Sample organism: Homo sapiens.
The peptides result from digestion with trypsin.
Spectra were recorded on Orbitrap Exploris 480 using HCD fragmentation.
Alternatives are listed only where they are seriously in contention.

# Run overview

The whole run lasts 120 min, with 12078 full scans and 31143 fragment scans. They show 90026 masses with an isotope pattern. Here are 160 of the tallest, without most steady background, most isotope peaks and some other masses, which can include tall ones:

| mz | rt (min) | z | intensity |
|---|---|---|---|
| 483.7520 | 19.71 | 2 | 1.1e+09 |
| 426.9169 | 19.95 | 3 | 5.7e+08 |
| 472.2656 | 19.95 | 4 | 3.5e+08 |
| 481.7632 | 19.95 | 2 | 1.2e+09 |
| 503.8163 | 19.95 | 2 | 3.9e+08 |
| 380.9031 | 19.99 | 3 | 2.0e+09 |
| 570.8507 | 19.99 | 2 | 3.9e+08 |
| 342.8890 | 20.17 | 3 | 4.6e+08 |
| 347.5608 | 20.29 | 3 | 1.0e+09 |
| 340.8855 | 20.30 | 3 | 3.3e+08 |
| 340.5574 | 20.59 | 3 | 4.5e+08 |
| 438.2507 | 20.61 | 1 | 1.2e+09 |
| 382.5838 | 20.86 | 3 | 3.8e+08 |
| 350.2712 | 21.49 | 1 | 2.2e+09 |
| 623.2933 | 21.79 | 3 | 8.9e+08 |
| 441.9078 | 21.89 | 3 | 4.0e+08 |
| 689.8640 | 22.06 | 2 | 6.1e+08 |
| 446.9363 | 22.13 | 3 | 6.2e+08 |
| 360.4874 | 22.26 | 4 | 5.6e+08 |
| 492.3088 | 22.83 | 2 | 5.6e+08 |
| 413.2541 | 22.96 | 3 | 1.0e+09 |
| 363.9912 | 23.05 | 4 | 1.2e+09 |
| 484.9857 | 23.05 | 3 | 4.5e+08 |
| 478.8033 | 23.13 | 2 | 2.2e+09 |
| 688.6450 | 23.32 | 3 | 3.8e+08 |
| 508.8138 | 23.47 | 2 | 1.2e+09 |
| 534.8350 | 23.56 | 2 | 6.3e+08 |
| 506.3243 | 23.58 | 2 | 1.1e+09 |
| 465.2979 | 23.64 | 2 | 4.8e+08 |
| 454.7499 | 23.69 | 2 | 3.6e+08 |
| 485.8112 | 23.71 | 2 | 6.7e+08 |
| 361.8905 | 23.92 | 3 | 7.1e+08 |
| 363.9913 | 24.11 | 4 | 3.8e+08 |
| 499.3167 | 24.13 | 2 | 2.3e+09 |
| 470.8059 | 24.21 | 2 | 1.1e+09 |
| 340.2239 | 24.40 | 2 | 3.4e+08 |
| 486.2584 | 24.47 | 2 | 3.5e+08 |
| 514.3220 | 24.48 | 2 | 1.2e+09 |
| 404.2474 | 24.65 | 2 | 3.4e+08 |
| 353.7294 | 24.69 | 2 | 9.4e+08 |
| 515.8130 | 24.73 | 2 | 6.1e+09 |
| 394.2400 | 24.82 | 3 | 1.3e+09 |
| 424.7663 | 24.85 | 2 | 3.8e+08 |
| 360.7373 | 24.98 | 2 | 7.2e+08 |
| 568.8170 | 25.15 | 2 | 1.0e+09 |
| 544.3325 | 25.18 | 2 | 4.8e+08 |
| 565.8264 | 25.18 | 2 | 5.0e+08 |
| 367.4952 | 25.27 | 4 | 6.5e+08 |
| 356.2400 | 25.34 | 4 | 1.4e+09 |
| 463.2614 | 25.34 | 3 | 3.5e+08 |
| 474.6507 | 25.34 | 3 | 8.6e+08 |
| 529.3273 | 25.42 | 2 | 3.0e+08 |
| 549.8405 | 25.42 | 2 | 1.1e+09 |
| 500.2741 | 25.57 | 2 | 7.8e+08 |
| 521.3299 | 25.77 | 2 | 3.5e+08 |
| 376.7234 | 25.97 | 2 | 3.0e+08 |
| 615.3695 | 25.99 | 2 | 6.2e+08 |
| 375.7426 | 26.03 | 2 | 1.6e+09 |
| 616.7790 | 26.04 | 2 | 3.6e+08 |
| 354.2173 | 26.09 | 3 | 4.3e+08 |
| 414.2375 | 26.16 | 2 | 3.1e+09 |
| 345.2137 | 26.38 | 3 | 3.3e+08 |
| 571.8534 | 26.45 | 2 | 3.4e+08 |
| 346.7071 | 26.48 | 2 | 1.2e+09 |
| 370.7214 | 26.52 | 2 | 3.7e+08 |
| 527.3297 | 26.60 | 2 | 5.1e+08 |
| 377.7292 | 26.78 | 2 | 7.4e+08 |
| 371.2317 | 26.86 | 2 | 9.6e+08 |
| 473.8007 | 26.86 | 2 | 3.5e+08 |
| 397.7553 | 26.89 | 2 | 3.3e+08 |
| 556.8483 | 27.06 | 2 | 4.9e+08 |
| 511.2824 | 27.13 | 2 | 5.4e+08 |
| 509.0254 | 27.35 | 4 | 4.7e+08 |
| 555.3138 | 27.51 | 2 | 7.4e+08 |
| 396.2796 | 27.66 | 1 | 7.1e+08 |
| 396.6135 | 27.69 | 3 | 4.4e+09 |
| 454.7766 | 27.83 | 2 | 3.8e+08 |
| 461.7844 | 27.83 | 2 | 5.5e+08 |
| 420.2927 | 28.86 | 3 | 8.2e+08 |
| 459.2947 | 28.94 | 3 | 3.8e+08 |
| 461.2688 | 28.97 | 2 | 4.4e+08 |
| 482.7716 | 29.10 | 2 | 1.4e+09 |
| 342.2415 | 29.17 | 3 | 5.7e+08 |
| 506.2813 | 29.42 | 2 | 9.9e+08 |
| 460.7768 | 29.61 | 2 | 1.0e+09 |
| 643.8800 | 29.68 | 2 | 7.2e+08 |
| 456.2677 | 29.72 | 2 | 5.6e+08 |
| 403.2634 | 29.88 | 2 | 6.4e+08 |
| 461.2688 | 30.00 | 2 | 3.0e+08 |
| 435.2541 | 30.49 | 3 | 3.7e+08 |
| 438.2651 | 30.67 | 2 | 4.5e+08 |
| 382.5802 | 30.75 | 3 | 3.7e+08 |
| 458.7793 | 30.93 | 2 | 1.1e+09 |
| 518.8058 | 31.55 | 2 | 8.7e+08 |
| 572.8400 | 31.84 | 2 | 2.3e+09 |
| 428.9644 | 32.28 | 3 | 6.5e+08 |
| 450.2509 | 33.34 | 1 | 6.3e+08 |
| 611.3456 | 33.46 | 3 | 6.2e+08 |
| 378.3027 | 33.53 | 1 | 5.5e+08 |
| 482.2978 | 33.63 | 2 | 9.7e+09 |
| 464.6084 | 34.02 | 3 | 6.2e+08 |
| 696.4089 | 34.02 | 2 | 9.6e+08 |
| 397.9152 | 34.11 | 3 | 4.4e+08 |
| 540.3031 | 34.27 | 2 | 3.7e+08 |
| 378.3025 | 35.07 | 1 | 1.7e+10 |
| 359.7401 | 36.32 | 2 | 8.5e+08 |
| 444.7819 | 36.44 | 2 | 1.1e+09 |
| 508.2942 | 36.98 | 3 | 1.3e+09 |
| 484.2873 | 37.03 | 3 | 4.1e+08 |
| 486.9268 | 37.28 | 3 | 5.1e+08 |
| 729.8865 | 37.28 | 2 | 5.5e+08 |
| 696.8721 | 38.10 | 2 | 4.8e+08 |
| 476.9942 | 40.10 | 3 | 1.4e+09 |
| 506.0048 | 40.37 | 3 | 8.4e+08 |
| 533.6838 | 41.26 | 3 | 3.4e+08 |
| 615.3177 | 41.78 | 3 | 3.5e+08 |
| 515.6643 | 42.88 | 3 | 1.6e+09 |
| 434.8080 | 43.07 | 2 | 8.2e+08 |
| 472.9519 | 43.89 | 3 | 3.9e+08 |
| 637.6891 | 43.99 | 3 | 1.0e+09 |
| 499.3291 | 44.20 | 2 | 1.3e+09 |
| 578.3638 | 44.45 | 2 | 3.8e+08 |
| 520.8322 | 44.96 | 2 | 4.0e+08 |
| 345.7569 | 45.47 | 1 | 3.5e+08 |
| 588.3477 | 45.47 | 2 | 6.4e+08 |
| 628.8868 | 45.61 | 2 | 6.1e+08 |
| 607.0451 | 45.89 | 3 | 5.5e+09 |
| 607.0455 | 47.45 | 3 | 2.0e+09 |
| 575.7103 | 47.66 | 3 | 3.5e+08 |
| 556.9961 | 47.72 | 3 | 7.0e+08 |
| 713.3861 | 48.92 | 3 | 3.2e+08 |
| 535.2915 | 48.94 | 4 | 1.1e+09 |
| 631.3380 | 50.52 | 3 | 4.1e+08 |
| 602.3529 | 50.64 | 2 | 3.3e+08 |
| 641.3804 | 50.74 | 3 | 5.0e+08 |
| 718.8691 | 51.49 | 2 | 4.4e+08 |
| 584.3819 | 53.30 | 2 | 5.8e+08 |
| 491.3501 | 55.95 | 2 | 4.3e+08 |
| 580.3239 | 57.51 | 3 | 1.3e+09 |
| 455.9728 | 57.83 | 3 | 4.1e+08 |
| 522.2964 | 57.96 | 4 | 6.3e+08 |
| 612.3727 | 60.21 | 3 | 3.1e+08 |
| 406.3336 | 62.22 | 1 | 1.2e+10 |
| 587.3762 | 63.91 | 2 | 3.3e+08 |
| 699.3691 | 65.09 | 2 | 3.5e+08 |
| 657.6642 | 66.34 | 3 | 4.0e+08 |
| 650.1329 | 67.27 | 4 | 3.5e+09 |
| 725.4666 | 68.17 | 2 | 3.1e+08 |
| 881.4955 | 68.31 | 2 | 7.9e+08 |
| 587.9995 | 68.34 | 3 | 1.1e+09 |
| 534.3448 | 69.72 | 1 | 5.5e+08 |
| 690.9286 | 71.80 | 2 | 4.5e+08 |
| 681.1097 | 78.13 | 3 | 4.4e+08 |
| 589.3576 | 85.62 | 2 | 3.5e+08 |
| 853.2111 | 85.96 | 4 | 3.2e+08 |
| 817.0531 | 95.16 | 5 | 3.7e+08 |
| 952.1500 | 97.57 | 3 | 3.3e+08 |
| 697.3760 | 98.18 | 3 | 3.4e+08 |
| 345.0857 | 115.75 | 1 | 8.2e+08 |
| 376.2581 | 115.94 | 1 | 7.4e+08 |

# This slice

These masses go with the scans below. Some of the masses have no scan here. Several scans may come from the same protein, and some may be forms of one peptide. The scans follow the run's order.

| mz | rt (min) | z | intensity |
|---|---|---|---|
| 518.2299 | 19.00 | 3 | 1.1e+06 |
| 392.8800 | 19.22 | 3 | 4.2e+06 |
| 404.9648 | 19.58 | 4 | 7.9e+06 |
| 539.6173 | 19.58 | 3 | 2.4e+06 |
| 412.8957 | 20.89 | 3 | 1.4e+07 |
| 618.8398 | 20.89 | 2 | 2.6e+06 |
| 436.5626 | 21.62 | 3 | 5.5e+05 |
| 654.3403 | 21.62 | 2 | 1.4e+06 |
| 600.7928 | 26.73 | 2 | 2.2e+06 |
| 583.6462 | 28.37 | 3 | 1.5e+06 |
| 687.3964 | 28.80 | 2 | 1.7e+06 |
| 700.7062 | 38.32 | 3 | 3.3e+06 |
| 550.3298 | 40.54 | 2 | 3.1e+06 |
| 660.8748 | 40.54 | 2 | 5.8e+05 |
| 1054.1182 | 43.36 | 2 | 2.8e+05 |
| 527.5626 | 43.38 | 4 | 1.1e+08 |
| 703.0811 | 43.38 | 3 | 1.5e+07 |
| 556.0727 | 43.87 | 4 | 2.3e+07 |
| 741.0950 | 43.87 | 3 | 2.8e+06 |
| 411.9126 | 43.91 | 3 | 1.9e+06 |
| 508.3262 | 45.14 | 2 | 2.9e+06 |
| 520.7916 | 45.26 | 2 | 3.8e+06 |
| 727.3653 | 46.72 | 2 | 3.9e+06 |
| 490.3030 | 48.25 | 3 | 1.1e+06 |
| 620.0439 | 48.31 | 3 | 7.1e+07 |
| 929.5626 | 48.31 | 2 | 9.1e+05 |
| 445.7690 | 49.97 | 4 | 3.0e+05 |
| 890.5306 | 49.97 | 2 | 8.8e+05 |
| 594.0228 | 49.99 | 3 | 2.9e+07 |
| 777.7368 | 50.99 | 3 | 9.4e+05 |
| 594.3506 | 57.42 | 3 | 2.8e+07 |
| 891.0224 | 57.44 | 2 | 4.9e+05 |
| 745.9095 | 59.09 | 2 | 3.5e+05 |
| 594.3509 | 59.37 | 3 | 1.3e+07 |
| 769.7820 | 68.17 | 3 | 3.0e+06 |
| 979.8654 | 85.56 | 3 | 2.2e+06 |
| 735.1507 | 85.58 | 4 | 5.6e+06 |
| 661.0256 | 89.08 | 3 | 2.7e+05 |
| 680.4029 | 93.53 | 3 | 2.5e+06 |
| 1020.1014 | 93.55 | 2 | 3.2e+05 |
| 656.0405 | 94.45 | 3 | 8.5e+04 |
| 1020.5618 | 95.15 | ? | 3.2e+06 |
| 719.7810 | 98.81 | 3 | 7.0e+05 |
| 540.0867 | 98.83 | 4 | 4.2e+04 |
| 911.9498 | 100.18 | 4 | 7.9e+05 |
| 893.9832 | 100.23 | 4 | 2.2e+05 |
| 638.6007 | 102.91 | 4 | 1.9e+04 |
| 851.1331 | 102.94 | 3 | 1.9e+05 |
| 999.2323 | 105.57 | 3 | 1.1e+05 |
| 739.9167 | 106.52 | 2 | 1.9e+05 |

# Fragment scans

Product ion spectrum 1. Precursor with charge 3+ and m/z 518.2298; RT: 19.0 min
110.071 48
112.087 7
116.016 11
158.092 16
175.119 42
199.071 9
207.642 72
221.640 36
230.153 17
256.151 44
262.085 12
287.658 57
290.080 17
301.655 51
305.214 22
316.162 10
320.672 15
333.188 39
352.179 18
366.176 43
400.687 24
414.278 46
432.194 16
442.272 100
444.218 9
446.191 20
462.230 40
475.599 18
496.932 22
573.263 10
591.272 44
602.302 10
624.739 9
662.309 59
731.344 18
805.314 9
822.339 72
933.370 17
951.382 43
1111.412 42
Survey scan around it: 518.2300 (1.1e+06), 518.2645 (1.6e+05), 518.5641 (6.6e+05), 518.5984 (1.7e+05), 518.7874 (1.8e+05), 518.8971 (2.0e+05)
Shortlist:
  [TMTpro]-HC[Carbamidomethyl]EC[Carbamidomethyl]AEEGTR - 0.99
Protein: Cullin-associated NEDD8-dissociated protein 1 (CAND1, Q86VP6)
Fragment annotation: 110.071 (imm H), 112.087 (imm R-NH3), 158.092 (y1-NH3), 175.119 (y1), 221.640 (b1++), 262.085 (int. C[Carbamidomethyl]E-CO), 290.080 (int. C[Carbamidomethyl]E), 301.655 (b2++), 305.214 (tag ion), 316.162 (y3-NH3), 333.188 (y3), 366.176 (b3++), 414.278 (a1), 442.272 (b1), 444.218 (y4-H2O), 446.191 (b4++), 462.230 (y4), 573.263 (y5-H2O), 591.272 (y5), 602.302 (b2), 662.309 (y6), 731.344 (b3), 805.314 (y7-NH3), 822.339 (y7), 933.370 (y8-H2O), 951.382 (y8), 1111.412 (y9)

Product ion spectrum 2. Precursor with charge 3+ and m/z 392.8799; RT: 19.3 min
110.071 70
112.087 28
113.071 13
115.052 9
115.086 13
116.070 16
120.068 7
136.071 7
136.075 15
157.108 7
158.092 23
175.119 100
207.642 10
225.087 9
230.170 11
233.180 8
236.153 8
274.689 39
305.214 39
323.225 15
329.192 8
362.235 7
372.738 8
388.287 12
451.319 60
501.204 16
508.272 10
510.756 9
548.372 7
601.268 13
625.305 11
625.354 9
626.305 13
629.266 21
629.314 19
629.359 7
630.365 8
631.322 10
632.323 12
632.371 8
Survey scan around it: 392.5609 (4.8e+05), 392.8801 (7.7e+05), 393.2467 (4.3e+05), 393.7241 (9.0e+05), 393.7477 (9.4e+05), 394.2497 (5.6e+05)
Shortlist: no confident match

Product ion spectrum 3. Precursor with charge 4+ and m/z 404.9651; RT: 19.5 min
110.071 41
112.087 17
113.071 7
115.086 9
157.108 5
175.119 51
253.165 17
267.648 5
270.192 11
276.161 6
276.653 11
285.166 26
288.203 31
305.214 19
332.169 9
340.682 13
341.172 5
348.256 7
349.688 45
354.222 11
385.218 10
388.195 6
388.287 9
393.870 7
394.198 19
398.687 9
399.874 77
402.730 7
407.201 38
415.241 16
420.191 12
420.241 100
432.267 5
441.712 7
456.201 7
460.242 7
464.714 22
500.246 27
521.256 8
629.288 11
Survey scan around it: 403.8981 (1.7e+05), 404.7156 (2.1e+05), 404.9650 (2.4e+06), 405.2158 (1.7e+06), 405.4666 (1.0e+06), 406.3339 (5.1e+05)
Shortlist:
  [TMTpro]-DLRN[Deamidated]DEHTRR - 0.99
Protein: Transforming protein RhoA (RHOA, P61586)
Fragment annotation: 110.071 (imm H), 112.087 (imm R-NH3), 157.108 (y1-H2O), 175.119 (y1), 270.192 (int. LR), 276.161 (y4-H2O++), 276.653 (y4-NH3++), 285.166 (y4++), 305.214 (tag ion), 340.682 (y5-H2O++), 341.172 (y5-NH3++), 349.688 (y5++), 385.218 (int. LRN[Deamidated]), 398.687 (y6-NH3++), 399.874 (y9+++), 402.730 (b4++), 407.201 (y6++), 415.241 (y3-NH3), 420.241 (b1), 432.267 (y3), 456.201 (y7-NH3++), 460.242 (b5++), 464.714 (y7++), 500.246 (int. LRN[Deamidated]D)

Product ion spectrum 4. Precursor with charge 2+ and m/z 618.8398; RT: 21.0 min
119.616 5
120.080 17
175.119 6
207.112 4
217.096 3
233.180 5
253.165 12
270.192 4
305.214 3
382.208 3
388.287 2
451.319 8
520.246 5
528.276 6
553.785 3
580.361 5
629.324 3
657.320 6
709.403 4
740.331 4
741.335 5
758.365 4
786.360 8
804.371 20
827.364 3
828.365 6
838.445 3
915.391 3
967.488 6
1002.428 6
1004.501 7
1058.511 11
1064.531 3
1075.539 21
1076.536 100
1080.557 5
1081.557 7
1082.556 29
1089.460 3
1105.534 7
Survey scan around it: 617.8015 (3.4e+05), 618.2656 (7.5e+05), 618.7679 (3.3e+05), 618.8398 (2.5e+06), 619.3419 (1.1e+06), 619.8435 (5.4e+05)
Shortlist:
  RLEEEEK[TMTpro] - 0.95
  RIEEEEK[TMTpro] - 0.05
Protein: Microtubule-actin cross-linking factor 1, isoforms 1/2/3/4/5 (MACF1, Q9UPN3) (or a close relative)
Fragment annotation (best match): 253.165 (b2-NH3), 270.192 (b2), 305.214 (tag ion), 382.208 (b3-NH3), 451.319 (y1), 528.276 (b4), 580.361 (y2), 629.324 (a5), 657.320 (b5), 709.403 (y3), 758.365 (a6), 786.360 (b6), 838.445 (y4), 967.488 (y5)

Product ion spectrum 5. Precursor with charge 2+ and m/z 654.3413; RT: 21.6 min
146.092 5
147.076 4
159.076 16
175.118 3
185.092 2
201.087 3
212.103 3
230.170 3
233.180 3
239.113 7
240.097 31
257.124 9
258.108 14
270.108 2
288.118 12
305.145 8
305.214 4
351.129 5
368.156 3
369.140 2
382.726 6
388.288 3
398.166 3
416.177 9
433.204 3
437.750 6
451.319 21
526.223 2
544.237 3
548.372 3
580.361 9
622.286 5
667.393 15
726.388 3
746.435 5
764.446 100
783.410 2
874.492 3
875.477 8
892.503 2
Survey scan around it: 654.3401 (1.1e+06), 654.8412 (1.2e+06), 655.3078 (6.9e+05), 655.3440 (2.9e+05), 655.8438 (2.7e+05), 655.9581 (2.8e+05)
Shortlist:
  SAEQQPSEK[TMTpro] - 0.99
Protein: Calpastatin (CAST, P20810)
Fragment annotation: 159.076 (b2), 185.092 (int. PS), 201.087 (int. AE), 240.097 (int. EQ-H2O), 257.124 (int. QQ), 258.108 (int. EQ), 270.108 (b3-H2O), 288.118 (b3), 305.214 (tag ion), 382.726 (y4++), 398.166 (b4-H2O), 416.177 (b4), 437.750 (y5-H2O++), 451.319 (y1), 526.223 (b5-H2O), 544.237 (b5), 580.361 (y2), 667.393 (y3), 746.435 (y4-H2O), 764.446 (y4), 874.492 (y5-H2O), 875.477 (y5-NH3), 892.503 (y5)

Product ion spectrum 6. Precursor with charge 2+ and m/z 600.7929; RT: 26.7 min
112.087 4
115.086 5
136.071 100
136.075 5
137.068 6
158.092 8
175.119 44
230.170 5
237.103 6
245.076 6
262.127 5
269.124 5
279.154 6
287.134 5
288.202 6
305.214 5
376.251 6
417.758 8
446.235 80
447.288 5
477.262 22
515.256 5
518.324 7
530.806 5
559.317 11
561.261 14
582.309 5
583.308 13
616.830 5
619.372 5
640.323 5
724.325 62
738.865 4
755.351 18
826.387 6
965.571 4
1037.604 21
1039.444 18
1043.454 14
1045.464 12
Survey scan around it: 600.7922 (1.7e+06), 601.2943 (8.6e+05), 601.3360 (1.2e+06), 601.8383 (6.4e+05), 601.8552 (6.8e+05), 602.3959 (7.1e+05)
Shortlist:
  [TMTpro]-GN[Deamidated]YDAAQ[Deamidated]R - 0.99
Protein: Serum amyloid A-4 protein (SAA4, P35542)
Fragment annotation: 112.087 (imm R-NH3), 136.075 (imm Y), 158.092 (y1-NH3), 175.119 (y1), 287.134 (y2-NH3), 305.214 (tag ion), 446.235 (y4), 477.262 (b2), 561.261 (y5), 640.323 (b3), 724.325 (y6), 755.351 (b4), 826.387 (b5)

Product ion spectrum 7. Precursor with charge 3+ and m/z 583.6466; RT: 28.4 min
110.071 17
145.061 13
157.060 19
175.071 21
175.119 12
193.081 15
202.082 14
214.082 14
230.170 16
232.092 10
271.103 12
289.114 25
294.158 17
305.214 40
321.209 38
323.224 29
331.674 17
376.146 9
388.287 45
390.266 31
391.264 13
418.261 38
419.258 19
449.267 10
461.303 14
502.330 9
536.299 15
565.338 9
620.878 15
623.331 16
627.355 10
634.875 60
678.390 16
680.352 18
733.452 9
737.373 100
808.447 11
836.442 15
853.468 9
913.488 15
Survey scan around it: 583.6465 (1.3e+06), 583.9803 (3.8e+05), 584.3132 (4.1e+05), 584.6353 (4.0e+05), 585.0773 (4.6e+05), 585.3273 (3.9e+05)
Shortlist:
  [TMTpro]-GSSSGGVK[TMTpro]SSGGSS - 0.99
Protein: Keratin, type II cytoskeletal 1 (KRT1, P04264) (or a close relative), a common contaminant
Fragment annotation: 145.061 (int. SG), 175.071 (y2-H2O), 193.081 (y2), 202.082 (int. SGG), 232.092 (y3-H2O), 289.114 (y4-H2O), 305.214 (tag ion), 376.146 (y5-H2O), 449.267 (b2), 536.299 (b3), 623.331 (b4), 634.875 (b8++), 678.390 (b9++), 680.352 (b5), 737.373 (b6), 808.447 (a7), 836.442 (b7), 913.488 (y7)

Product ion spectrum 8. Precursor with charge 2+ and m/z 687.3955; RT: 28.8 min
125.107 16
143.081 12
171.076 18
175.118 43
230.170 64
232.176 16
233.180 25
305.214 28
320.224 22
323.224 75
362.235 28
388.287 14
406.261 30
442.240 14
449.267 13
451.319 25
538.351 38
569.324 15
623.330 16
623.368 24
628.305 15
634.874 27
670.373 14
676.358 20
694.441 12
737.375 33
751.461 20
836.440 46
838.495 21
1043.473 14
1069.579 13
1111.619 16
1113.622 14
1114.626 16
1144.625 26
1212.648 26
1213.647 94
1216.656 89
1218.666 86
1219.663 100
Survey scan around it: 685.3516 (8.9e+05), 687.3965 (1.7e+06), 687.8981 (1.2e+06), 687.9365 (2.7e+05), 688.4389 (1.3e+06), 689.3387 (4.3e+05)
Against scan 7, this peptide measures about 375.14 Da lighter. Recurring here: that scan's b2, b4, b6, b7 and b8++. Moved by the same mass: scan 7's y7 to 538.351 (y2 here).
Shortlist:
  [TMTpro]-GSSSGGVK[TMTpro]S - 0.99
Protein: Keratin, type II cytoskeletal 1 (KRT1, P04264) (or a close relative), a common contaminant
Fragment annotation: 305.214 (tag ion), 362.235 (b1), 449.267 (b2), 538.351 (y2), 623.330 (b4), 634.874 (b8++), 694.441 (y4), 737.375 (b6), 751.461 (y5), 836.440 (b7), 838.495 (y6)

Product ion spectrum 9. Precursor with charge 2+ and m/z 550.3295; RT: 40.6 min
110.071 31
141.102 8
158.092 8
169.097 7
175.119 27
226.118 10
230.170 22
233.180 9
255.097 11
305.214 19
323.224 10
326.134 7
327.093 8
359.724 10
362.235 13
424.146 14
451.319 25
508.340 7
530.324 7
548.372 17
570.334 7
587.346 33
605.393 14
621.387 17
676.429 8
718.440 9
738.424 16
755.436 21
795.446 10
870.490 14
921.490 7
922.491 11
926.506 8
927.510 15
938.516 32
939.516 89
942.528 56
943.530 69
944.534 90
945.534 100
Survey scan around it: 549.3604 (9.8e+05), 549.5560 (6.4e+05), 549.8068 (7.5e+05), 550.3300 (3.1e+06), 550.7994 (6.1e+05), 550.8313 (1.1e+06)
Shortlist:
  [TMTpro]-GPAGPALGR - 0.90
Protein: Cdc42 effector protein 1 (CDC42EP1, Q00587)
Fragment annotation: 158.092 (y1-NH3), 175.119 (y1), 305.214 (tag ion), 362.235 (b1), 530.324 (b3), 570.334 (y6), 587.346 (b4), 738.424 (y8), 755.436 (b6)

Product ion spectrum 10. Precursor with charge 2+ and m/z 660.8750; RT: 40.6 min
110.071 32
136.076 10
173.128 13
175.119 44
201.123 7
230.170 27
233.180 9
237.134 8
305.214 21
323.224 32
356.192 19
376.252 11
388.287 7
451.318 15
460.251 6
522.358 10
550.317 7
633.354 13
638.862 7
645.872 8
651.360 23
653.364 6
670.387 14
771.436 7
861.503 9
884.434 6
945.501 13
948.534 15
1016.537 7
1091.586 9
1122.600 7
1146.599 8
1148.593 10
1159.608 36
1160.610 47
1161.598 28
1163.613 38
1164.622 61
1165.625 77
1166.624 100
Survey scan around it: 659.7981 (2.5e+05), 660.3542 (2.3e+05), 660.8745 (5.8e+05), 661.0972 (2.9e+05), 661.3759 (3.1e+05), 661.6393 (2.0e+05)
Shortlist:
  [TMTpro]-ASSTPLSPTR - 0.99
Protein: Prelamin-A/C (LMNA, P02545)
Fragment annotation: 175.119 (y1), 305.214 (tag ion), 356.192 (y3-NH3), 376.252 (b1), 460.251 (y4), 550.317 (b3), 633.354 (b4-H2O), 651.360 (b4), 653.364 (y6-NH3), 670.387 (y6), 771.436 (y7), 861.503 (b6), 945.501 (y9), 948.534 (b7)

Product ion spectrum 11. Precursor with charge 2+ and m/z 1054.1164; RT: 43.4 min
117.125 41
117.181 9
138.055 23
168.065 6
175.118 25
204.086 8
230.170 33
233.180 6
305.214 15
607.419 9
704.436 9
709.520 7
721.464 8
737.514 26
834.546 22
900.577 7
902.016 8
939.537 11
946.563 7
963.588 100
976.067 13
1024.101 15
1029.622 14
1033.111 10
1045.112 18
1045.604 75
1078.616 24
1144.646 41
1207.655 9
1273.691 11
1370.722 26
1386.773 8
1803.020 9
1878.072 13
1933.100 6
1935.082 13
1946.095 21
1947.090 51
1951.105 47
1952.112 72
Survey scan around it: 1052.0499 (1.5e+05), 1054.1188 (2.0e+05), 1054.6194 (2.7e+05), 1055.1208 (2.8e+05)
Shortlist:
  [TMTpro]-K[TMTpro]YEDEINK[TMTpro]R - 0.99
Protein: Keratin, type II cytoskeletal 1 (KRT1, P04264) (or a close relative), a common contaminant
Fragment annotation: 175.118 (y1), 305.214 (tag ion), 607.419 (y2), 704.436 (y3-NH3), 709.520 (a1), 721.464 (y3), 737.514 (b1), 834.546 (y4), 900.577 (b2), 946.563 (y5-NH3), 963.588 (y5), 1029.622 (b3), 1045.112 (prec-H2O++), 1045.604 (prec-NH3++), 1078.616 (y6), 1144.646 (b4), 1207.655 (y7), 1273.691 (b5), 1370.722 (y8), 1386.773 (b6), 1933.100 (b8)

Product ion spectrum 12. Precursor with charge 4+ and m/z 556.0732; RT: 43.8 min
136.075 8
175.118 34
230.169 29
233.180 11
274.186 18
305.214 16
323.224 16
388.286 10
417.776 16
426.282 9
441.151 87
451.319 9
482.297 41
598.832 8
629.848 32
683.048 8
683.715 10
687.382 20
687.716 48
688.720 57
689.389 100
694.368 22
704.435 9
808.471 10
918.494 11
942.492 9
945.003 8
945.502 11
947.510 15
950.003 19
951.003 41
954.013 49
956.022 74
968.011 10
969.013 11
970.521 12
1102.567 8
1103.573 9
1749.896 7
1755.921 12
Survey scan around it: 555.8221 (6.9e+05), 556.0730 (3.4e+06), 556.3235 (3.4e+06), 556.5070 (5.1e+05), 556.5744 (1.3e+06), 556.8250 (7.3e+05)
Shortlist:
  [TMTpro]-NK[TMTpro]YEDEINK[TMTpro]R - 0.90
Protein: Keratin, type II cytoskeletal 1 (KRT1, P04264) (or a close relative), a common contaminant
Fragment annotation: 136.075 (imm Y), 175.118 (y1), 305.214 (tag ion), 417.776 (y4++), 426.282 (b2++), 482.297 (y5++), 629.848 (b5++), 694.368 (b6++), 704.435 (y3-NH3)

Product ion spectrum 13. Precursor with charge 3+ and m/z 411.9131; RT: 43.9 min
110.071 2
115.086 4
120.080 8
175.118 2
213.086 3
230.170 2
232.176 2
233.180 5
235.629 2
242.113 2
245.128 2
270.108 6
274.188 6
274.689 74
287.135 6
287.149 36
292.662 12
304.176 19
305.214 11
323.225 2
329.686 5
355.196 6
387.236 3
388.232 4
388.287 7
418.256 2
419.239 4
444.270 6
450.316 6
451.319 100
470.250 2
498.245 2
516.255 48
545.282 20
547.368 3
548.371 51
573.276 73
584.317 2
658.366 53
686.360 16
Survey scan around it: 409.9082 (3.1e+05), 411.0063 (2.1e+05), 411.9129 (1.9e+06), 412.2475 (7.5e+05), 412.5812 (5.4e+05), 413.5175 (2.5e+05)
Shortlist:
  FRPDGLPK[TMTpro] - 0.99
Protein: Serum amyloid A-4 protein (SAA4, P35542)
Fragment annotation: 120.080 (imm F), 213.086 (int. PD), 270.108 (int. PDG), 274.689 (y2++), 287.149 (b2-NH3), 304.176 (b2), 305.214 (tag ion), 451.319 (y1), 498.245 (b4-H2O), 516.255 (b4), 545.282 (a5), 548.371 (y2), 573.276 (b5), 658.366 (a6), 686.360 (b6)

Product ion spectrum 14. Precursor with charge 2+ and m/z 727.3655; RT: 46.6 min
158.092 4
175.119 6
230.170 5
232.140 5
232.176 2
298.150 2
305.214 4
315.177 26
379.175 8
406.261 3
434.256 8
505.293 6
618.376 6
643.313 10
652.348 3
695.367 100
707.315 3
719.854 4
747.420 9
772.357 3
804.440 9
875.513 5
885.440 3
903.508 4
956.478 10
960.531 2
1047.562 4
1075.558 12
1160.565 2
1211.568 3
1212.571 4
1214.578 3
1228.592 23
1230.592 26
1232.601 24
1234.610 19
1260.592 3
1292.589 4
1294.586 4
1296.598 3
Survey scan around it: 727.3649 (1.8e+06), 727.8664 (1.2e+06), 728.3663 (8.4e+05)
Shortlist:
  [TMTpro]-EALQ[Deamidated]GVGDM[Oxidation]GR - 0.99
Protein: Serum amyloid A-4 protein (SAA4, P35542)
Fragment annotation: 158.092 (y1-NH3), 175.119 (y1), 232.140 (y2), 305.214 (tag ion), 315.177 (y3-CH4SO), 379.175 (y3), 406.261 (a1), 434.256 (b1), 505.293 (b2), 618.376 (b3), 643.313 (y7-CH4SO), 695.367 (prec-CH4SO++), 707.315 (y7), 747.420 (b4), 772.357 (y8-CH4SO), 804.440 (b5), 875.513 (a6), 885.440 (y9-CH4SO), 903.508 (b6), 956.478 (y10-CH4SO), 960.531 (b7), 1047.562 (a8), 1075.558 (b8)

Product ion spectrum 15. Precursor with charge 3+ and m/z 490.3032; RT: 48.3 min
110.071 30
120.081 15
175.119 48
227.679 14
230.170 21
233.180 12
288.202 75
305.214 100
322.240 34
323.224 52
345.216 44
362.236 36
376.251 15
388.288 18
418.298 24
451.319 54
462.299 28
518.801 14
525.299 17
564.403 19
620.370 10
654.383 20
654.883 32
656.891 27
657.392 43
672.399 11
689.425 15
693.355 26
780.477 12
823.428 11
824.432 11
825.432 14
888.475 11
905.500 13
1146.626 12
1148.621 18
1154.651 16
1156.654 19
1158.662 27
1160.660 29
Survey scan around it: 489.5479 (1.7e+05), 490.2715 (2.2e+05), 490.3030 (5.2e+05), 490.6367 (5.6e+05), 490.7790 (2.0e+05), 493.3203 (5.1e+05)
Shortlist:
  [TMTpro]-RLDSELK[TMTpro] - 0.80
  another sequence or form - 0.20
Protein: Keratin, type II cytoskeletal 1 (KRT1, P04264) (or a close relative), a common contaminant, if the peptide is right
Fragment annotation: 305.214 (tag ion), 345.216 (b3++), 451.319 (y1), 564.403 (y2), 672.399 (b3-NH3), 689.425 (b3), 780.477 (y4), 888.475 (b5-NH3), 905.500 (b5)

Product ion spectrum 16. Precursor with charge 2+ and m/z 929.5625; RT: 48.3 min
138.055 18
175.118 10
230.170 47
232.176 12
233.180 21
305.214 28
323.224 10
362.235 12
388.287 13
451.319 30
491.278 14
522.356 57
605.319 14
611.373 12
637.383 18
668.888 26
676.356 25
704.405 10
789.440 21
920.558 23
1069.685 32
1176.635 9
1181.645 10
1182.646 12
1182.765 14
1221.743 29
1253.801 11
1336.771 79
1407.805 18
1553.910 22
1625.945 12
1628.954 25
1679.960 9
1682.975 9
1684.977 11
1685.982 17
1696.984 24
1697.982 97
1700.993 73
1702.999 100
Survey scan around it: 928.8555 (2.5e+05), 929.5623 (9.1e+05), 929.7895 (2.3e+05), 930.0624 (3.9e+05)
Shortlist:
  [TMTpro]-GENALK[TMTpro]DAK[TMTpro] - 0.99
Protein: Keratin, type II cytoskeletal 1 (KRT1, P04264) (or a close relative), a common contaminant
Fragment annotation: 305.214 (tag ion), 362.235 (b1), 451.319 (y1), 491.278 (b2), 522.356 (y2), 605.319 (b3), 611.373 (b6++), 637.383 (y3), 668.888 (b7++), 676.356 (b4), 704.405 (b8++), 789.440 (b5), 920.558 (prec-H2O++), 1069.685 (y4), 1182.765 (y5), 1221.743 (b6), 1253.801 (y6), 1336.771 (b7), 1407.805 (b8)

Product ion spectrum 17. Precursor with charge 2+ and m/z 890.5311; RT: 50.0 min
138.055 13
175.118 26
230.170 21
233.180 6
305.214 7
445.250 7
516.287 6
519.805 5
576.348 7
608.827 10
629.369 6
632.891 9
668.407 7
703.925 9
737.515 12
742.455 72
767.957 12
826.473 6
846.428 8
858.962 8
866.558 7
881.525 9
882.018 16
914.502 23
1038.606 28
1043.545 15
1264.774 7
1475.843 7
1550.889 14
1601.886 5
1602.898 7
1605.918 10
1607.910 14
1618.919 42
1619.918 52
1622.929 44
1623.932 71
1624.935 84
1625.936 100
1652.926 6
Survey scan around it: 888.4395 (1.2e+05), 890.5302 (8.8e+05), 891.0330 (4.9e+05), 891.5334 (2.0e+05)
Shortlist:
  [TMTpro]-K[TMTpro]EGDLIAAQAR - 0.99
Protein: Prelamin-A/C (LMNA, P02545)
Fragment annotation: 175.118 (y1), 305.214 (tag ion), 445.250 (y4), 516.287 (y5), 576.348 (b5++), 629.369 (y6), 632.891 (b6++), 668.407 (b7++), 703.925 (b8++), 737.515 (b1), 742.455 (y7), 767.957 (b9++), 866.558 (b2), 881.525 (prec-H2O++), 882.018 (prec-NH3++), 914.502 (y9), 1038.606 (b4), 1043.545 (y10), 1264.774 (b6)

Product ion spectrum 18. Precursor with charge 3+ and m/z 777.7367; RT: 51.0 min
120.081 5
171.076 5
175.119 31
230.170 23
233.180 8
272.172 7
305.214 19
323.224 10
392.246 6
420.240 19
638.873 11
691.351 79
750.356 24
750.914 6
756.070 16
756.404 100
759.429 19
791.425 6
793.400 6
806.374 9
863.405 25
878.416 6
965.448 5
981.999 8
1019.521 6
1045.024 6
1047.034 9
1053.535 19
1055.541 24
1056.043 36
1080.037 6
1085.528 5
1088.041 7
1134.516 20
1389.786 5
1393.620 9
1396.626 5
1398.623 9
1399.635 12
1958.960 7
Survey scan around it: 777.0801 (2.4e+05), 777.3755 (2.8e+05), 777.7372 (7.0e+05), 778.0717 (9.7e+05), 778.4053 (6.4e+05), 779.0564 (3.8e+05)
Shortlist: none found

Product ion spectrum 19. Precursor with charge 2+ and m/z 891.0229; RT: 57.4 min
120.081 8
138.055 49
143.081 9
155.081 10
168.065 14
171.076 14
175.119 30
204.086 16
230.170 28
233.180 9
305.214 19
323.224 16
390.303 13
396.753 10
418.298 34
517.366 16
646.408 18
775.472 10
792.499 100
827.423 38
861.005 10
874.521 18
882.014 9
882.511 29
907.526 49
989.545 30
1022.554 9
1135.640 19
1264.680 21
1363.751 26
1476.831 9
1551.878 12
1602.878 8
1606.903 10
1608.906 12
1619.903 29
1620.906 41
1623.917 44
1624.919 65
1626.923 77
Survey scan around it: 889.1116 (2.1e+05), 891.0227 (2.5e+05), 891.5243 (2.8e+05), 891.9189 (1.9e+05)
Shortlist:
  [TMTpro]-LVEIDN[Deamidated]GK[TMTpro]QR - 0.99
Protein: Prelamin-A/C (LMNA, P02545)
Fragment annotation: 175.119 (y1), 305.214 (tag ion), 390.303 (a1), 418.298 (b1), 517.366 (b2), 646.408 (b3), 775.472 (y4-NH3), 792.499 (y4), 874.521 (b5), 882.014 (prec-H2O++), 882.511 (prec-NH3++), 907.526 (y5), 989.545 (b6), 1022.554 (y6), 1135.640 (y7), 1264.680 (y8), 1363.751 (y9)

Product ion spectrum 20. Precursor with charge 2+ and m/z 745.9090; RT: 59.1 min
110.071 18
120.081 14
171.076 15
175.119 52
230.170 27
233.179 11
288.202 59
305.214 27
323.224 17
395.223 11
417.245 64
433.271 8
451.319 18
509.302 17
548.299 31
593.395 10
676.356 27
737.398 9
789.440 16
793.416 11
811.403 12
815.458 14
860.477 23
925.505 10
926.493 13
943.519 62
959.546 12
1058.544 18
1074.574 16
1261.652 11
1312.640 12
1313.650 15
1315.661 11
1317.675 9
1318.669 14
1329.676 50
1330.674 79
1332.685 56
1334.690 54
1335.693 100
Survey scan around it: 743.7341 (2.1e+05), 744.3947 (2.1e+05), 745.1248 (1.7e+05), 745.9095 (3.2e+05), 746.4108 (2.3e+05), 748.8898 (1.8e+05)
Shortlist: unassigned

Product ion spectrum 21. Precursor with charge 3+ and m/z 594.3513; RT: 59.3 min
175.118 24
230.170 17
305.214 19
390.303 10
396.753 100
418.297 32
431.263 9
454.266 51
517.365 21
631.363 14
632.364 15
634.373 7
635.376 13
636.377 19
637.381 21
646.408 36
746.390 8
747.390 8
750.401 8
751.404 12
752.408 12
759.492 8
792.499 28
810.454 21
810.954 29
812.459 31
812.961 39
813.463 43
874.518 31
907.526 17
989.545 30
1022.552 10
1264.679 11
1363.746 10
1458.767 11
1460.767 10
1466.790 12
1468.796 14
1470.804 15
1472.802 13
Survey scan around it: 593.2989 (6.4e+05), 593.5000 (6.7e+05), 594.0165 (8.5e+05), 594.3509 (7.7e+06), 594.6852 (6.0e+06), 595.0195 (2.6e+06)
The same neutral mass as scan 19, at another charge, but 2 min later. The peaks in common include that scan's b5, b6, y1, y4, y5, y6, y8 and y9.
Shortlist:
  [TMTpro]-LVEIDN[Deamidated]GK[TMTpro]QR - 0.99
Protein: Prelamin-A/C (LMNA, P02545)
Fragment annotation: 175.118 (y1), 305.214 (tag ion), 390.303 (a1), 396.753 (y4++), 418.297 (b1), 454.266 (y5++), 517.365 (b2), 646.408 (b3), 759.492 (b4), 792.499 (y4), 874.518 (b5), 907.526 (y5), 989.545 (b6), 1022.552 (y6), 1264.679 (y8), 1363.746 (y9)

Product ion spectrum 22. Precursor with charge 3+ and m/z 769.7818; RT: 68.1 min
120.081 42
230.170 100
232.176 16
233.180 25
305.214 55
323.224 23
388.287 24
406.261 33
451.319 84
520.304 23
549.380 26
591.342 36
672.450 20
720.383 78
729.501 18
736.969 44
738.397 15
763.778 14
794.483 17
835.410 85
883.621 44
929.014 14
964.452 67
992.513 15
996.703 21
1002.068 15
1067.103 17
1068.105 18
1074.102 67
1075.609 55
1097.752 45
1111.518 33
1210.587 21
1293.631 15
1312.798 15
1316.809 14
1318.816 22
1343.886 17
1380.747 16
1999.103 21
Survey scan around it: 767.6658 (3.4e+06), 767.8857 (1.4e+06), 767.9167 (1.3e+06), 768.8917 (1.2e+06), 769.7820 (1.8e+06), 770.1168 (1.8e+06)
Shortlist:
  [TMTpro]-TNAEN[Deamidated]EFVTIK[TMTpro]K[TMTpro] - 0.99
Protein: Keratin, type II cytoskeletal 1 (KRT1, P04264) (or a close relative), a common contaminant
Fragment annotation: 120.081 (imm F), 305.214 (tag ion), 406.261 (b1), 451.319 (y1), 520.304 (b2), 549.380 (y4++), 591.342 (b3), 672.450 (y6++), 720.383 (b4), 736.969 (y7++), 763.778 (prec-H2O+++), 794.483 (y8++), 835.410 (b5), 883.621 (y2), 929.014 (b11++), 964.452 (b6), 996.703 (y3), 1097.752 (y4), 1111.518 (b7), 1210.587 (b8), 1293.631 (b9-H2O), 1343.886 (y6)

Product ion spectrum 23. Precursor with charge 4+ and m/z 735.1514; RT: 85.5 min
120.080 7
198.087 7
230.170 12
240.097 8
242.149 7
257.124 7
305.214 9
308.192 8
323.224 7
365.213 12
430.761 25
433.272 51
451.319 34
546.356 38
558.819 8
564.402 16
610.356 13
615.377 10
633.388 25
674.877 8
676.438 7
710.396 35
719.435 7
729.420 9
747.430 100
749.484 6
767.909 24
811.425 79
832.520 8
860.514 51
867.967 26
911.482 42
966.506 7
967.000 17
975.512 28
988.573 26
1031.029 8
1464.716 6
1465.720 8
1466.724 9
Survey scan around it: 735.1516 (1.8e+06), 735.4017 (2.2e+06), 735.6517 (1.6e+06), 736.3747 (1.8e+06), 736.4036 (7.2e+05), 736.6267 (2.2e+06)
Shortlist:
  [TMTpro]-QISNLQQSISDAEQRGENALK[TMTpro] - 0.99
Protein: Keratin, type II cytoskeletal 1 (KRT1, P04264) (or a close relative), a common contaminant
Fragment annotation: 242.149 (int. LQ), 257.124 (int. QQ), 305.214 (tag ion), 430.761 (y5-H2O++), 433.272 (b1), 451.319 (y1), 546.356 (b2), 564.402 (y2), 610.356 (y8++), 615.377 (b3-H2O), 633.388 (b3), 674.877 (y9++), 710.396 (y10++), 719.435 (a4), 729.420 (b4-H2O), 747.430 (b4), 749.484 (y4), 767.909 (y11++), 811.425 (y12++), 832.520 (a5), 860.514 (b5), 867.967 (y13++), 911.482 (y14++), 966.506 (y15-H2O++), 967.000 (y15-NH3++), 975.512 (y15++), 988.573 (b6), 1031.029 (y16-NH3++)

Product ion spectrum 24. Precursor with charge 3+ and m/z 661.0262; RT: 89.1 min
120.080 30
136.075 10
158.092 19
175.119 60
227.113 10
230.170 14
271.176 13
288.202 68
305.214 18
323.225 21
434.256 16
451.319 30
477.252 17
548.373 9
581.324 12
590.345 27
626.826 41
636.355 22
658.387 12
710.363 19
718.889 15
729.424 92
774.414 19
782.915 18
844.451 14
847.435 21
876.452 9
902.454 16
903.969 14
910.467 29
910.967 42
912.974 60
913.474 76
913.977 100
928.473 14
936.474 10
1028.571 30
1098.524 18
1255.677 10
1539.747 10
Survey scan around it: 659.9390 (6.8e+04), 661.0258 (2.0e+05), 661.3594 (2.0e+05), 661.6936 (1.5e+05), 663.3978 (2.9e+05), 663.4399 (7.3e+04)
Shortlist:
  [TMTpro]-EFESRLADALQELR - 0.99
Protein: Prelamin-A/C (LMNA, P02545)
Fragment annotation: 120.080 (imm F), 158.092 (y1-NH3), 175.119 (y1), 271.176 (y2-NH3), 288.202 (y2), 305.214 (tag ion), 434.256 (b1), 477.252 (b5++), 581.324 (b2), 626.826 (b8++), 636.355 (y11++), 658.387 (y5), 710.363 (b3), 718.889 (b10++), 729.424 (y6), 774.414 (y13++), 782.915 (b11++), 844.451 (y7), 847.435 (b12++), 936.474 (b5-NH3), 1028.571 (y9)

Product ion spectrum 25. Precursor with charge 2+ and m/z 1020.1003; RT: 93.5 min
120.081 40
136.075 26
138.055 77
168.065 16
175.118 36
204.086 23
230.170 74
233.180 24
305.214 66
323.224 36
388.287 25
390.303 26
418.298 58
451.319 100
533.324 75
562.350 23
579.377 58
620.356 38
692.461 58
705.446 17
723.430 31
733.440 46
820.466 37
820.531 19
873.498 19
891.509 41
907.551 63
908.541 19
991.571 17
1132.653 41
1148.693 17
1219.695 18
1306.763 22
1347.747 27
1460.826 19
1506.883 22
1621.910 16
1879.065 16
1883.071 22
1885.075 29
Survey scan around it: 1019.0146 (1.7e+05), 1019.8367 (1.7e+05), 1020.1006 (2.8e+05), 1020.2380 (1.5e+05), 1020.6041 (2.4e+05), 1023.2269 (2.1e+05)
Shortlist:
  [TMTpro]-IDSLSAQLSQLQK[TMTpro] - 0.99
Protein: Prelamin-A/C (LMNA, P02545)
Fragment annotation: 305.214 (tag ion), 390.303 (a1), 418.298 (b1), 451.319 (y1), 533.324 (b2), 562.350 (y2-NH3), 579.377 (y2), 620.356 (b3), 692.461 (y3), 705.446 (a4), 733.440 (b4), 820.466 (b5), 873.498 (b6-H2O), 891.509 (b6), 907.551 (y5), 1132.653 (b8), 1148.693 (y7), 1306.763 (y9), 1347.747 (b10), 1460.826 (b11), 1506.883 (y11), 1621.910 (y12)

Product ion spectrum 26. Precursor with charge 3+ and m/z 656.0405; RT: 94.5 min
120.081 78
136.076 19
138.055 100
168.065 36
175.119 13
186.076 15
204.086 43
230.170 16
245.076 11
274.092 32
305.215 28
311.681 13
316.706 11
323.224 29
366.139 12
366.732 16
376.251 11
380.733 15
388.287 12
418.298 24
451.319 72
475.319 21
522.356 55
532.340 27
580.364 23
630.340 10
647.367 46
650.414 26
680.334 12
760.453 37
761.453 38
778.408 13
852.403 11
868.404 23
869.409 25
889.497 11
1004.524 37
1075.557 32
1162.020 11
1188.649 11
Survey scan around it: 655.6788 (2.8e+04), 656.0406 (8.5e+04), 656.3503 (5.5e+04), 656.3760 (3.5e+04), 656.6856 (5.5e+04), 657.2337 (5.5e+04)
Shortlist:
  [TMTpro]-LNDLEDALQQAK[TMTpro] - 0.99
Protein: Keratin, type II cytoskeletal 1 (KRT1, P04264) (or a close relative), a common contaminant
Fragment annotation: 305.215 (tag ion), 418.298 (b1), 451.319 (y1), 522.356 (y2), 532.340 (b2), 630.340 (b3-NH3), 647.367 (b3), 650.414 (y3), 760.453 (b4), 761.453 (y4-NH3), 889.497 (b5), 1004.524 (b6), 1075.557 (b7), 1188.649 (b8)

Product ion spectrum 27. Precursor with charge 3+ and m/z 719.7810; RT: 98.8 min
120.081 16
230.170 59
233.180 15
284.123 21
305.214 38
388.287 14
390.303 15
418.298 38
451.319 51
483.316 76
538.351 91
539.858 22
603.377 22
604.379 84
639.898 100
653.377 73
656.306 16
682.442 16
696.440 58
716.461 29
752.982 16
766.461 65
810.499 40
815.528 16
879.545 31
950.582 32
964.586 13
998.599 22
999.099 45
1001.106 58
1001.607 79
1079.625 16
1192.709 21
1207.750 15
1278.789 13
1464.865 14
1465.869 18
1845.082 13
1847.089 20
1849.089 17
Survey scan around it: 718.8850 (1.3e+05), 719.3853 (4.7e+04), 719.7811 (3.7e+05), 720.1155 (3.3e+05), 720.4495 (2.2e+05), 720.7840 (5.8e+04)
Shortlist:
  [TMTpro]-LK[TMTpro]DLEALLN[Deamidated]SK[TMTpro] - 0.99
Protein: Prelamin-A/C (LMNA, P02545)
Fragment annotation: 305.214 (tag ion), 390.303 (a1), 418.298 (b1), 451.319 (y1), 483.316 (b3++), 538.351 (y2), 539.858 (b4++), 604.379 (b5++), 639.898 (b6++), 653.377 (y3), 696.440 (b7++), 752.982 (b8++), 766.461 (y4), 810.499 (b9++), 879.545 (y5), 950.582 (y6), 1079.625 (y7), 1192.709 (y8), 1207.750 (b5), 1278.789 (b6)

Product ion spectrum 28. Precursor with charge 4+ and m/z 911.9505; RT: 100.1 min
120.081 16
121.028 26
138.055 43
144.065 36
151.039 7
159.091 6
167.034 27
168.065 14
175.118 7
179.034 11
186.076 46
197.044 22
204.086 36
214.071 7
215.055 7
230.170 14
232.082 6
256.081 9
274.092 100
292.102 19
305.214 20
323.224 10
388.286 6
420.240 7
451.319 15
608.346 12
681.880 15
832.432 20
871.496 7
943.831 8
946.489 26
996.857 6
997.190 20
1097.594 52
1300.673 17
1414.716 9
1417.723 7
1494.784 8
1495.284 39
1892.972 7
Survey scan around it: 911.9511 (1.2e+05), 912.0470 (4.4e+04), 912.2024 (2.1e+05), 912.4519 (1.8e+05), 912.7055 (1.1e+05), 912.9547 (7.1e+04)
Shortlist: no confident match

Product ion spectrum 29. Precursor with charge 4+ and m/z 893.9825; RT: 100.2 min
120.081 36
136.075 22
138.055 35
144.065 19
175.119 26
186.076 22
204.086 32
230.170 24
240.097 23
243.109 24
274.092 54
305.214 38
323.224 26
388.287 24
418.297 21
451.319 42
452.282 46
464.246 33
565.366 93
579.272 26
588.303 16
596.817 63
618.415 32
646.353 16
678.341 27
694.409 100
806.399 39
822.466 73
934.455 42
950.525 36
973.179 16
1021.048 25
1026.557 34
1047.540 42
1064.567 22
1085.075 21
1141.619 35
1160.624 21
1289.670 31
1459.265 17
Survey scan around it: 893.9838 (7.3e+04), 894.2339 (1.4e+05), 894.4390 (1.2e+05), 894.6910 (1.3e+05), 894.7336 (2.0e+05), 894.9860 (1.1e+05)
Shortlist:
  [TMTpro]-FLEQQNQVLQTK[TMTpro]W[Dioxidation]ELLQQVDTSTR - 0.85
  another sequence or form - 0.15
Protein: Keratin, type II cytoskeletal 1 (KRT1, P04264) (or a close relative), a common contaminant
Fragment annotation: 120.081 (imm F), 175.119 (y1), 243.109 (int. QN), 305.214 (tag ion), 452.282 (b1), 464.246 (y4), 565.366 (b2), 579.272 (y5), 678.341 (y6), 694.409 (b3), 806.399 (y7), 822.466 (b4), 934.455 (y8), 950.525 (b5), 1021.048 (y14++), 1047.540 (y9), 1064.567 (b6), 1085.075 (y15++), 1141.619 (y16++), 1160.624 (y10), 1289.670 (y11)

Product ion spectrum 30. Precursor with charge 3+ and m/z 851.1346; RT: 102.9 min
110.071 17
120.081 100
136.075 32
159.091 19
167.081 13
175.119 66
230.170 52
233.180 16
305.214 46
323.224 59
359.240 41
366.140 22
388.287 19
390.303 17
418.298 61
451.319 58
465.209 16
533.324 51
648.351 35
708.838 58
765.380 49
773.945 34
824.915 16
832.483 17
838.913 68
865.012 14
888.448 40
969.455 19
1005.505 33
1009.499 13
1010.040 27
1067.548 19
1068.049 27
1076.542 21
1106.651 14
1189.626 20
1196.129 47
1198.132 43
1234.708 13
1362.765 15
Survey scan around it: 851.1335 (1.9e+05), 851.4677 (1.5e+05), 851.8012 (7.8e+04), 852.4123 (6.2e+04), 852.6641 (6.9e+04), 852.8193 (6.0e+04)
Shortlist:
  [TMTpro]-LN[Deamidated]DLEDALQQAK[TMTpro]EDLAR - 0.99
Protein: Keratin, type II cytoskeletal 1 (KRT1, P04264) (or a close relative), a common contaminant
Fragment annotation: 175.119 (y1), 305.214 (tag ion), 359.240 (y3), 390.303 (a1), 418.298 (b1), 533.324 (b2), 648.351 (b3), 773.945 (y11++), 1005.505 (b6), 1010.040 (y15++), 1067.548 (y16++), 1068.049 (y16++ isotope), 1076.542 (b7), 1106.651 (y7), 1189.626 (b8), 1234.708 (y8), 1362.765 (y9)

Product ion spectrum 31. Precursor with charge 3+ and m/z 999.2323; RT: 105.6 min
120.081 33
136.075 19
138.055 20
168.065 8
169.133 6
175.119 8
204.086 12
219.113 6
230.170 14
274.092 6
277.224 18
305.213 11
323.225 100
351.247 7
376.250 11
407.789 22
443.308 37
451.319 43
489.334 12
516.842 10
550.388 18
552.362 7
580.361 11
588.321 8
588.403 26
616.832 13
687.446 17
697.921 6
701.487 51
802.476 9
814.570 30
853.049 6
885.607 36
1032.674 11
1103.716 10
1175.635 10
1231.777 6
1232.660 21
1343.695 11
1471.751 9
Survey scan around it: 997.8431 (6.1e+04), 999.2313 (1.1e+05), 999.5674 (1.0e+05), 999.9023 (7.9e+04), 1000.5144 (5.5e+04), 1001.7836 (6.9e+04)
Shortlist:
  [TMTpro]-ALVILAK[TMTpro]GAEEMETVIPVDVMR via the M+3 peak - 0.75
  another sequence or form - 0.25
Protein: Parkinson disease protein 7 (PARK7, Q99497), if the peptide is right
Fragment annotation: 175.119 (y1), 305.213 (tag ion), 376.250 (b1), 489.334 (b2), 588.403 (b3), 701.487 (b4), 814.570 (b5), 885.607 (b6)

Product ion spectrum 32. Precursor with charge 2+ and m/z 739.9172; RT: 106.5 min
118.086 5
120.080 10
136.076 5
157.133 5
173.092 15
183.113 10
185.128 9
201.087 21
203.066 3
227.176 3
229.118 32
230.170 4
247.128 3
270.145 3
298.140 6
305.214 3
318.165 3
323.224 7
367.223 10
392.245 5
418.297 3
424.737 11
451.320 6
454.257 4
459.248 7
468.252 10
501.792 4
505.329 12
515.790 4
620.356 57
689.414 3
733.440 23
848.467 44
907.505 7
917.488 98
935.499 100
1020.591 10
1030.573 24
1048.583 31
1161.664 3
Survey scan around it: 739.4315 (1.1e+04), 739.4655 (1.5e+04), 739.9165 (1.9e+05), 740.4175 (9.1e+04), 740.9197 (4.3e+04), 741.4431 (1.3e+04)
Shortlist:
  [TMTpro]-SLDLDSIIAEV - 0.99
Protein: Keratin, type II cytoskeletal 1 (KRT1, P04264) (or a close relative), a common contaminant
Fragment annotation: 118.086 (y1), 157.133 (int. IA-CO), 173.092 (int. AE-CO), 185.128 (int. IA), 201.087 (int. AE), 203.066 (int. DS), 227.176 (int. II), 229.118 (y2-H2O), 247.128 (y2), 305.214 (tag ion), 318.165 (y3), 392.245 (b1), 505.329 (b2), 620.356 (b3), 733.440 (b4), 848.467 (b5), 907.505 (a6), 917.488 (b6-H2O), 935.499 (b6), 1020.591 (a7), 1030.573 (b7-H2O), 1048.583 (b7), 1161.664 (b8)

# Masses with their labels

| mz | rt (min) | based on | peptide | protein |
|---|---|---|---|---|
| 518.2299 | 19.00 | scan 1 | [TMTpro]-HC[Carbamidomethyl]EC[Carbamidomethyl]AEEGTR | CAND1 |
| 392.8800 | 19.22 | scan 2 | no label | - |
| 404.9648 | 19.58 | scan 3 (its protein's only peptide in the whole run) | [TMTpro]-DLRN[Deamidated]DEHTRR | RHOA (rests on one peptide) |
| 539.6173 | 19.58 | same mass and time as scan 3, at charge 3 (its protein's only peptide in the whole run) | [TMTpro]-DLRN[Deamidated]DEHTRR | RHOA (rests on one peptide) |
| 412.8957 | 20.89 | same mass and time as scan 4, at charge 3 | RLEEEEK[TMTpro] | MACF1 (or a close relative) |
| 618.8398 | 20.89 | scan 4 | RLEEEEK[TMTpro] | MACF1 (or a close relative) |
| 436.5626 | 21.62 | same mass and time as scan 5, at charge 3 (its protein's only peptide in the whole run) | SAEQQPSEK[TMTpro] | CAST (rests on one peptide) |
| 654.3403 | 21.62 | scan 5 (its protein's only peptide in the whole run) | SAEQQPSEK[TMTpro] | CAST (rests on one peptide) |
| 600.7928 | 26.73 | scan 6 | [TMTpro]-GN[Deamidated]YDAAQ[Deamidated]R | SAA4 |
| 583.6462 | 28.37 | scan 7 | [TMTpro]-GSSSGGVK[TMTpro]SSGGSS | KRT1 (or a close relative), a contaminant |
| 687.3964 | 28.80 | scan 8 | [TMTpro]-GSSSGGVK[TMTpro]S | KRT1 (or a close relative), a contaminant |
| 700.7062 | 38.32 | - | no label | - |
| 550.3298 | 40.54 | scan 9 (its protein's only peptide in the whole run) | [TMTpro]-GPAGPALGR | CDC42EP1 (rests on one peptide) |
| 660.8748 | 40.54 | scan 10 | [TMTpro]-ASSTPLSPTR | LMNA |
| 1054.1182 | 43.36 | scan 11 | [TMTpro]-K[TMTpro]YEDEINK[TMTpro]R | KRT1 (or a close relative), a contaminant |
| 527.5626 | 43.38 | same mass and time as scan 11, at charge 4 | [TMTpro]-K[TMTpro]YEDEINK[TMTpro]R | KRT1 (or a close relative), a contaminant |
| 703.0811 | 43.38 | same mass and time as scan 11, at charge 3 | [TMTpro]-K[TMTpro]YEDEINK[TMTpro]R | KRT1 (or a close relative), a contaminant |
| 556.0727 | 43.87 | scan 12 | [TMTpro]-NK[TMTpro]YEDEINK[TMTpro]R | KRT1 (or a close relative), a contaminant |
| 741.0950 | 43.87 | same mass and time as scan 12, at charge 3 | [TMTpro]-NK[TMTpro]YEDEINK[TMTpro]R | KRT1 (or a close relative), a contaminant |
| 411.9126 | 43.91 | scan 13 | FRPDGLPK[TMTpro] | SAA4 |
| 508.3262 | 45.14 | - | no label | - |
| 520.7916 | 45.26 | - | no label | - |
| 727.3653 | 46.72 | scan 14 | [TMTpro]-EALQ[Deamidated]GVGDM[Oxidation]GR | SAA4 |
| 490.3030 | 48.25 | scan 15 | [TMTpro]-RLDSELK[TMTpro] (uncertain) | KRT1 (or a close relative), a contaminant, if the peptide is right |
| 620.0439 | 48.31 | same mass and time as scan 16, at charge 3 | [TMTpro]-GENALK[TMTpro]DAK[TMTpro] | KRT1 (or a close relative), a contaminant |
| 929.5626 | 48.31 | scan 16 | [TMTpro]-GENALK[TMTpro]DAK[TMTpro] | KRT1 (or a close relative), a contaminant |
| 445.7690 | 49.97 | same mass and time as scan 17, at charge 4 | [TMTpro]-K[TMTpro]EGDLIAAQAR | LMNA |
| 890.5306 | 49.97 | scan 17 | [TMTpro]-K[TMTpro]EGDLIAAQAR | LMNA |
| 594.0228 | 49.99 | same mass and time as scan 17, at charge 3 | [TMTpro]-K[TMTpro]EGDLIAAQAR | LMNA |
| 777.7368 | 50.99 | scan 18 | no label | - |
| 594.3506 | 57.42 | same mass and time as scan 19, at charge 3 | [TMTpro]-LVEIDN[Deamidated]GK[TMTpro]QR | LMNA |
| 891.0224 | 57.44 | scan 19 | [TMTpro]-LVEIDN[Deamidated]GK[TMTpro]QR | LMNA |
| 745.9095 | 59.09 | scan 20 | no label | - |
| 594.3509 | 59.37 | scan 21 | [TMTpro]-LVEIDN[Deamidated]GK[TMTpro]QR | LMNA |
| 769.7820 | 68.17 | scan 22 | [TMTpro]-TNAEN[Deamidated]EFVTIK[TMTpro]K[TMTpro] | KRT1 (or a close relative), a contaminant |
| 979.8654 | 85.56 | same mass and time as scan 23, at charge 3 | [TMTpro]-QISNLQQSISDAEQRGENALK[TMTpro] | KRT1 (or a close relative), a contaminant |
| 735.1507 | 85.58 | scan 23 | [TMTpro]-QISNLQQSISDAEQRGENALK[TMTpro] | KRT1 (or a close relative), a contaminant |
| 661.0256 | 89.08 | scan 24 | [TMTpro]-EFESRLADALQELR | LMNA |
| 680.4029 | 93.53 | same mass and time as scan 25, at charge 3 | [TMTpro]-IDSLSAQLSQLQK[TMTpro] | LMNA |
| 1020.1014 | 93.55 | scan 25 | [TMTpro]-IDSLSAQLSQLQK[TMTpro] | LMNA |
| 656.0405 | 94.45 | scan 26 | [TMTpro]-LNDLEDALQQAK[TMTpro] | KRT1 (or a close relative), a contaminant |
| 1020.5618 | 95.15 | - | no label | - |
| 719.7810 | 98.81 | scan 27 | [TMTpro]-LK[TMTpro]DLEALLN[Deamidated]SK[TMTpro] | LMNA |
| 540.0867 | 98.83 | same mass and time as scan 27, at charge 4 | [TMTpro]-LK[TMTpro]DLEALLN[Deamidated]SK[TMTpro] | LMNA |
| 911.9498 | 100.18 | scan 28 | no label | - |
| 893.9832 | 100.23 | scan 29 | [TMTpro]-FLEQQNQVLQTK[TMTpro]W[Dioxidation]ELLQQVDTSTR | KRT1 (or a close relative), a contaminant |
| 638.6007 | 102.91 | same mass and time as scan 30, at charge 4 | [TMTpro]-LN[Deamidated]DLEDALQQAK[TMTpro]EDLAR | KRT1 (or a close relative), a contaminant |
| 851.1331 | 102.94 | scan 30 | [TMTpro]-LN[Deamidated]DLEDALQQAK[TMTpro]EDLAR | KRT1 (or a close relative), a contaminant |
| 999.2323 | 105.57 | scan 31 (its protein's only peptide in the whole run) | [TMTpro]-ALVILAK[TMTpro]GAEEMETVIPVDVMR via the M+3 peak (uncertain) | PARK7, if the peptide is right (rests on one peptide) |
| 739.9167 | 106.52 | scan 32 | [TMTpro]-SLDLDSIIAEV | KRT1 (or a close relative), a contaminant |

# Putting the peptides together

- Scans 6, 13 and 14: 3 peptides of Serum amyloid A-4 protein (SAA4, P35542). These scans cover residues 27-37, 58-65 and 121-128 of its 130 residues.
- Scans 7, 8, 11, 12, 16, 22, 23, 26, 29, 30 and 32: 11 peptides of Keratin, type II cytoskeletal 1 (KRT1, P04264), a common contaminant. These scans cover residues 200-223, 268-289, 344-354, 418-441, 444-460 and 617-630 of its 644 residues. 3 of the peptides could also come from a close relative. Scan 15 may belong here too.
- Scans 10, 17, 19, 21, 24, 25 and 27: 6 peptides of Prelamin-A/C (LMNA, P02545). These scans cover residues 16-25, 123-144, 226-249 and 299-311 of its 664 residues.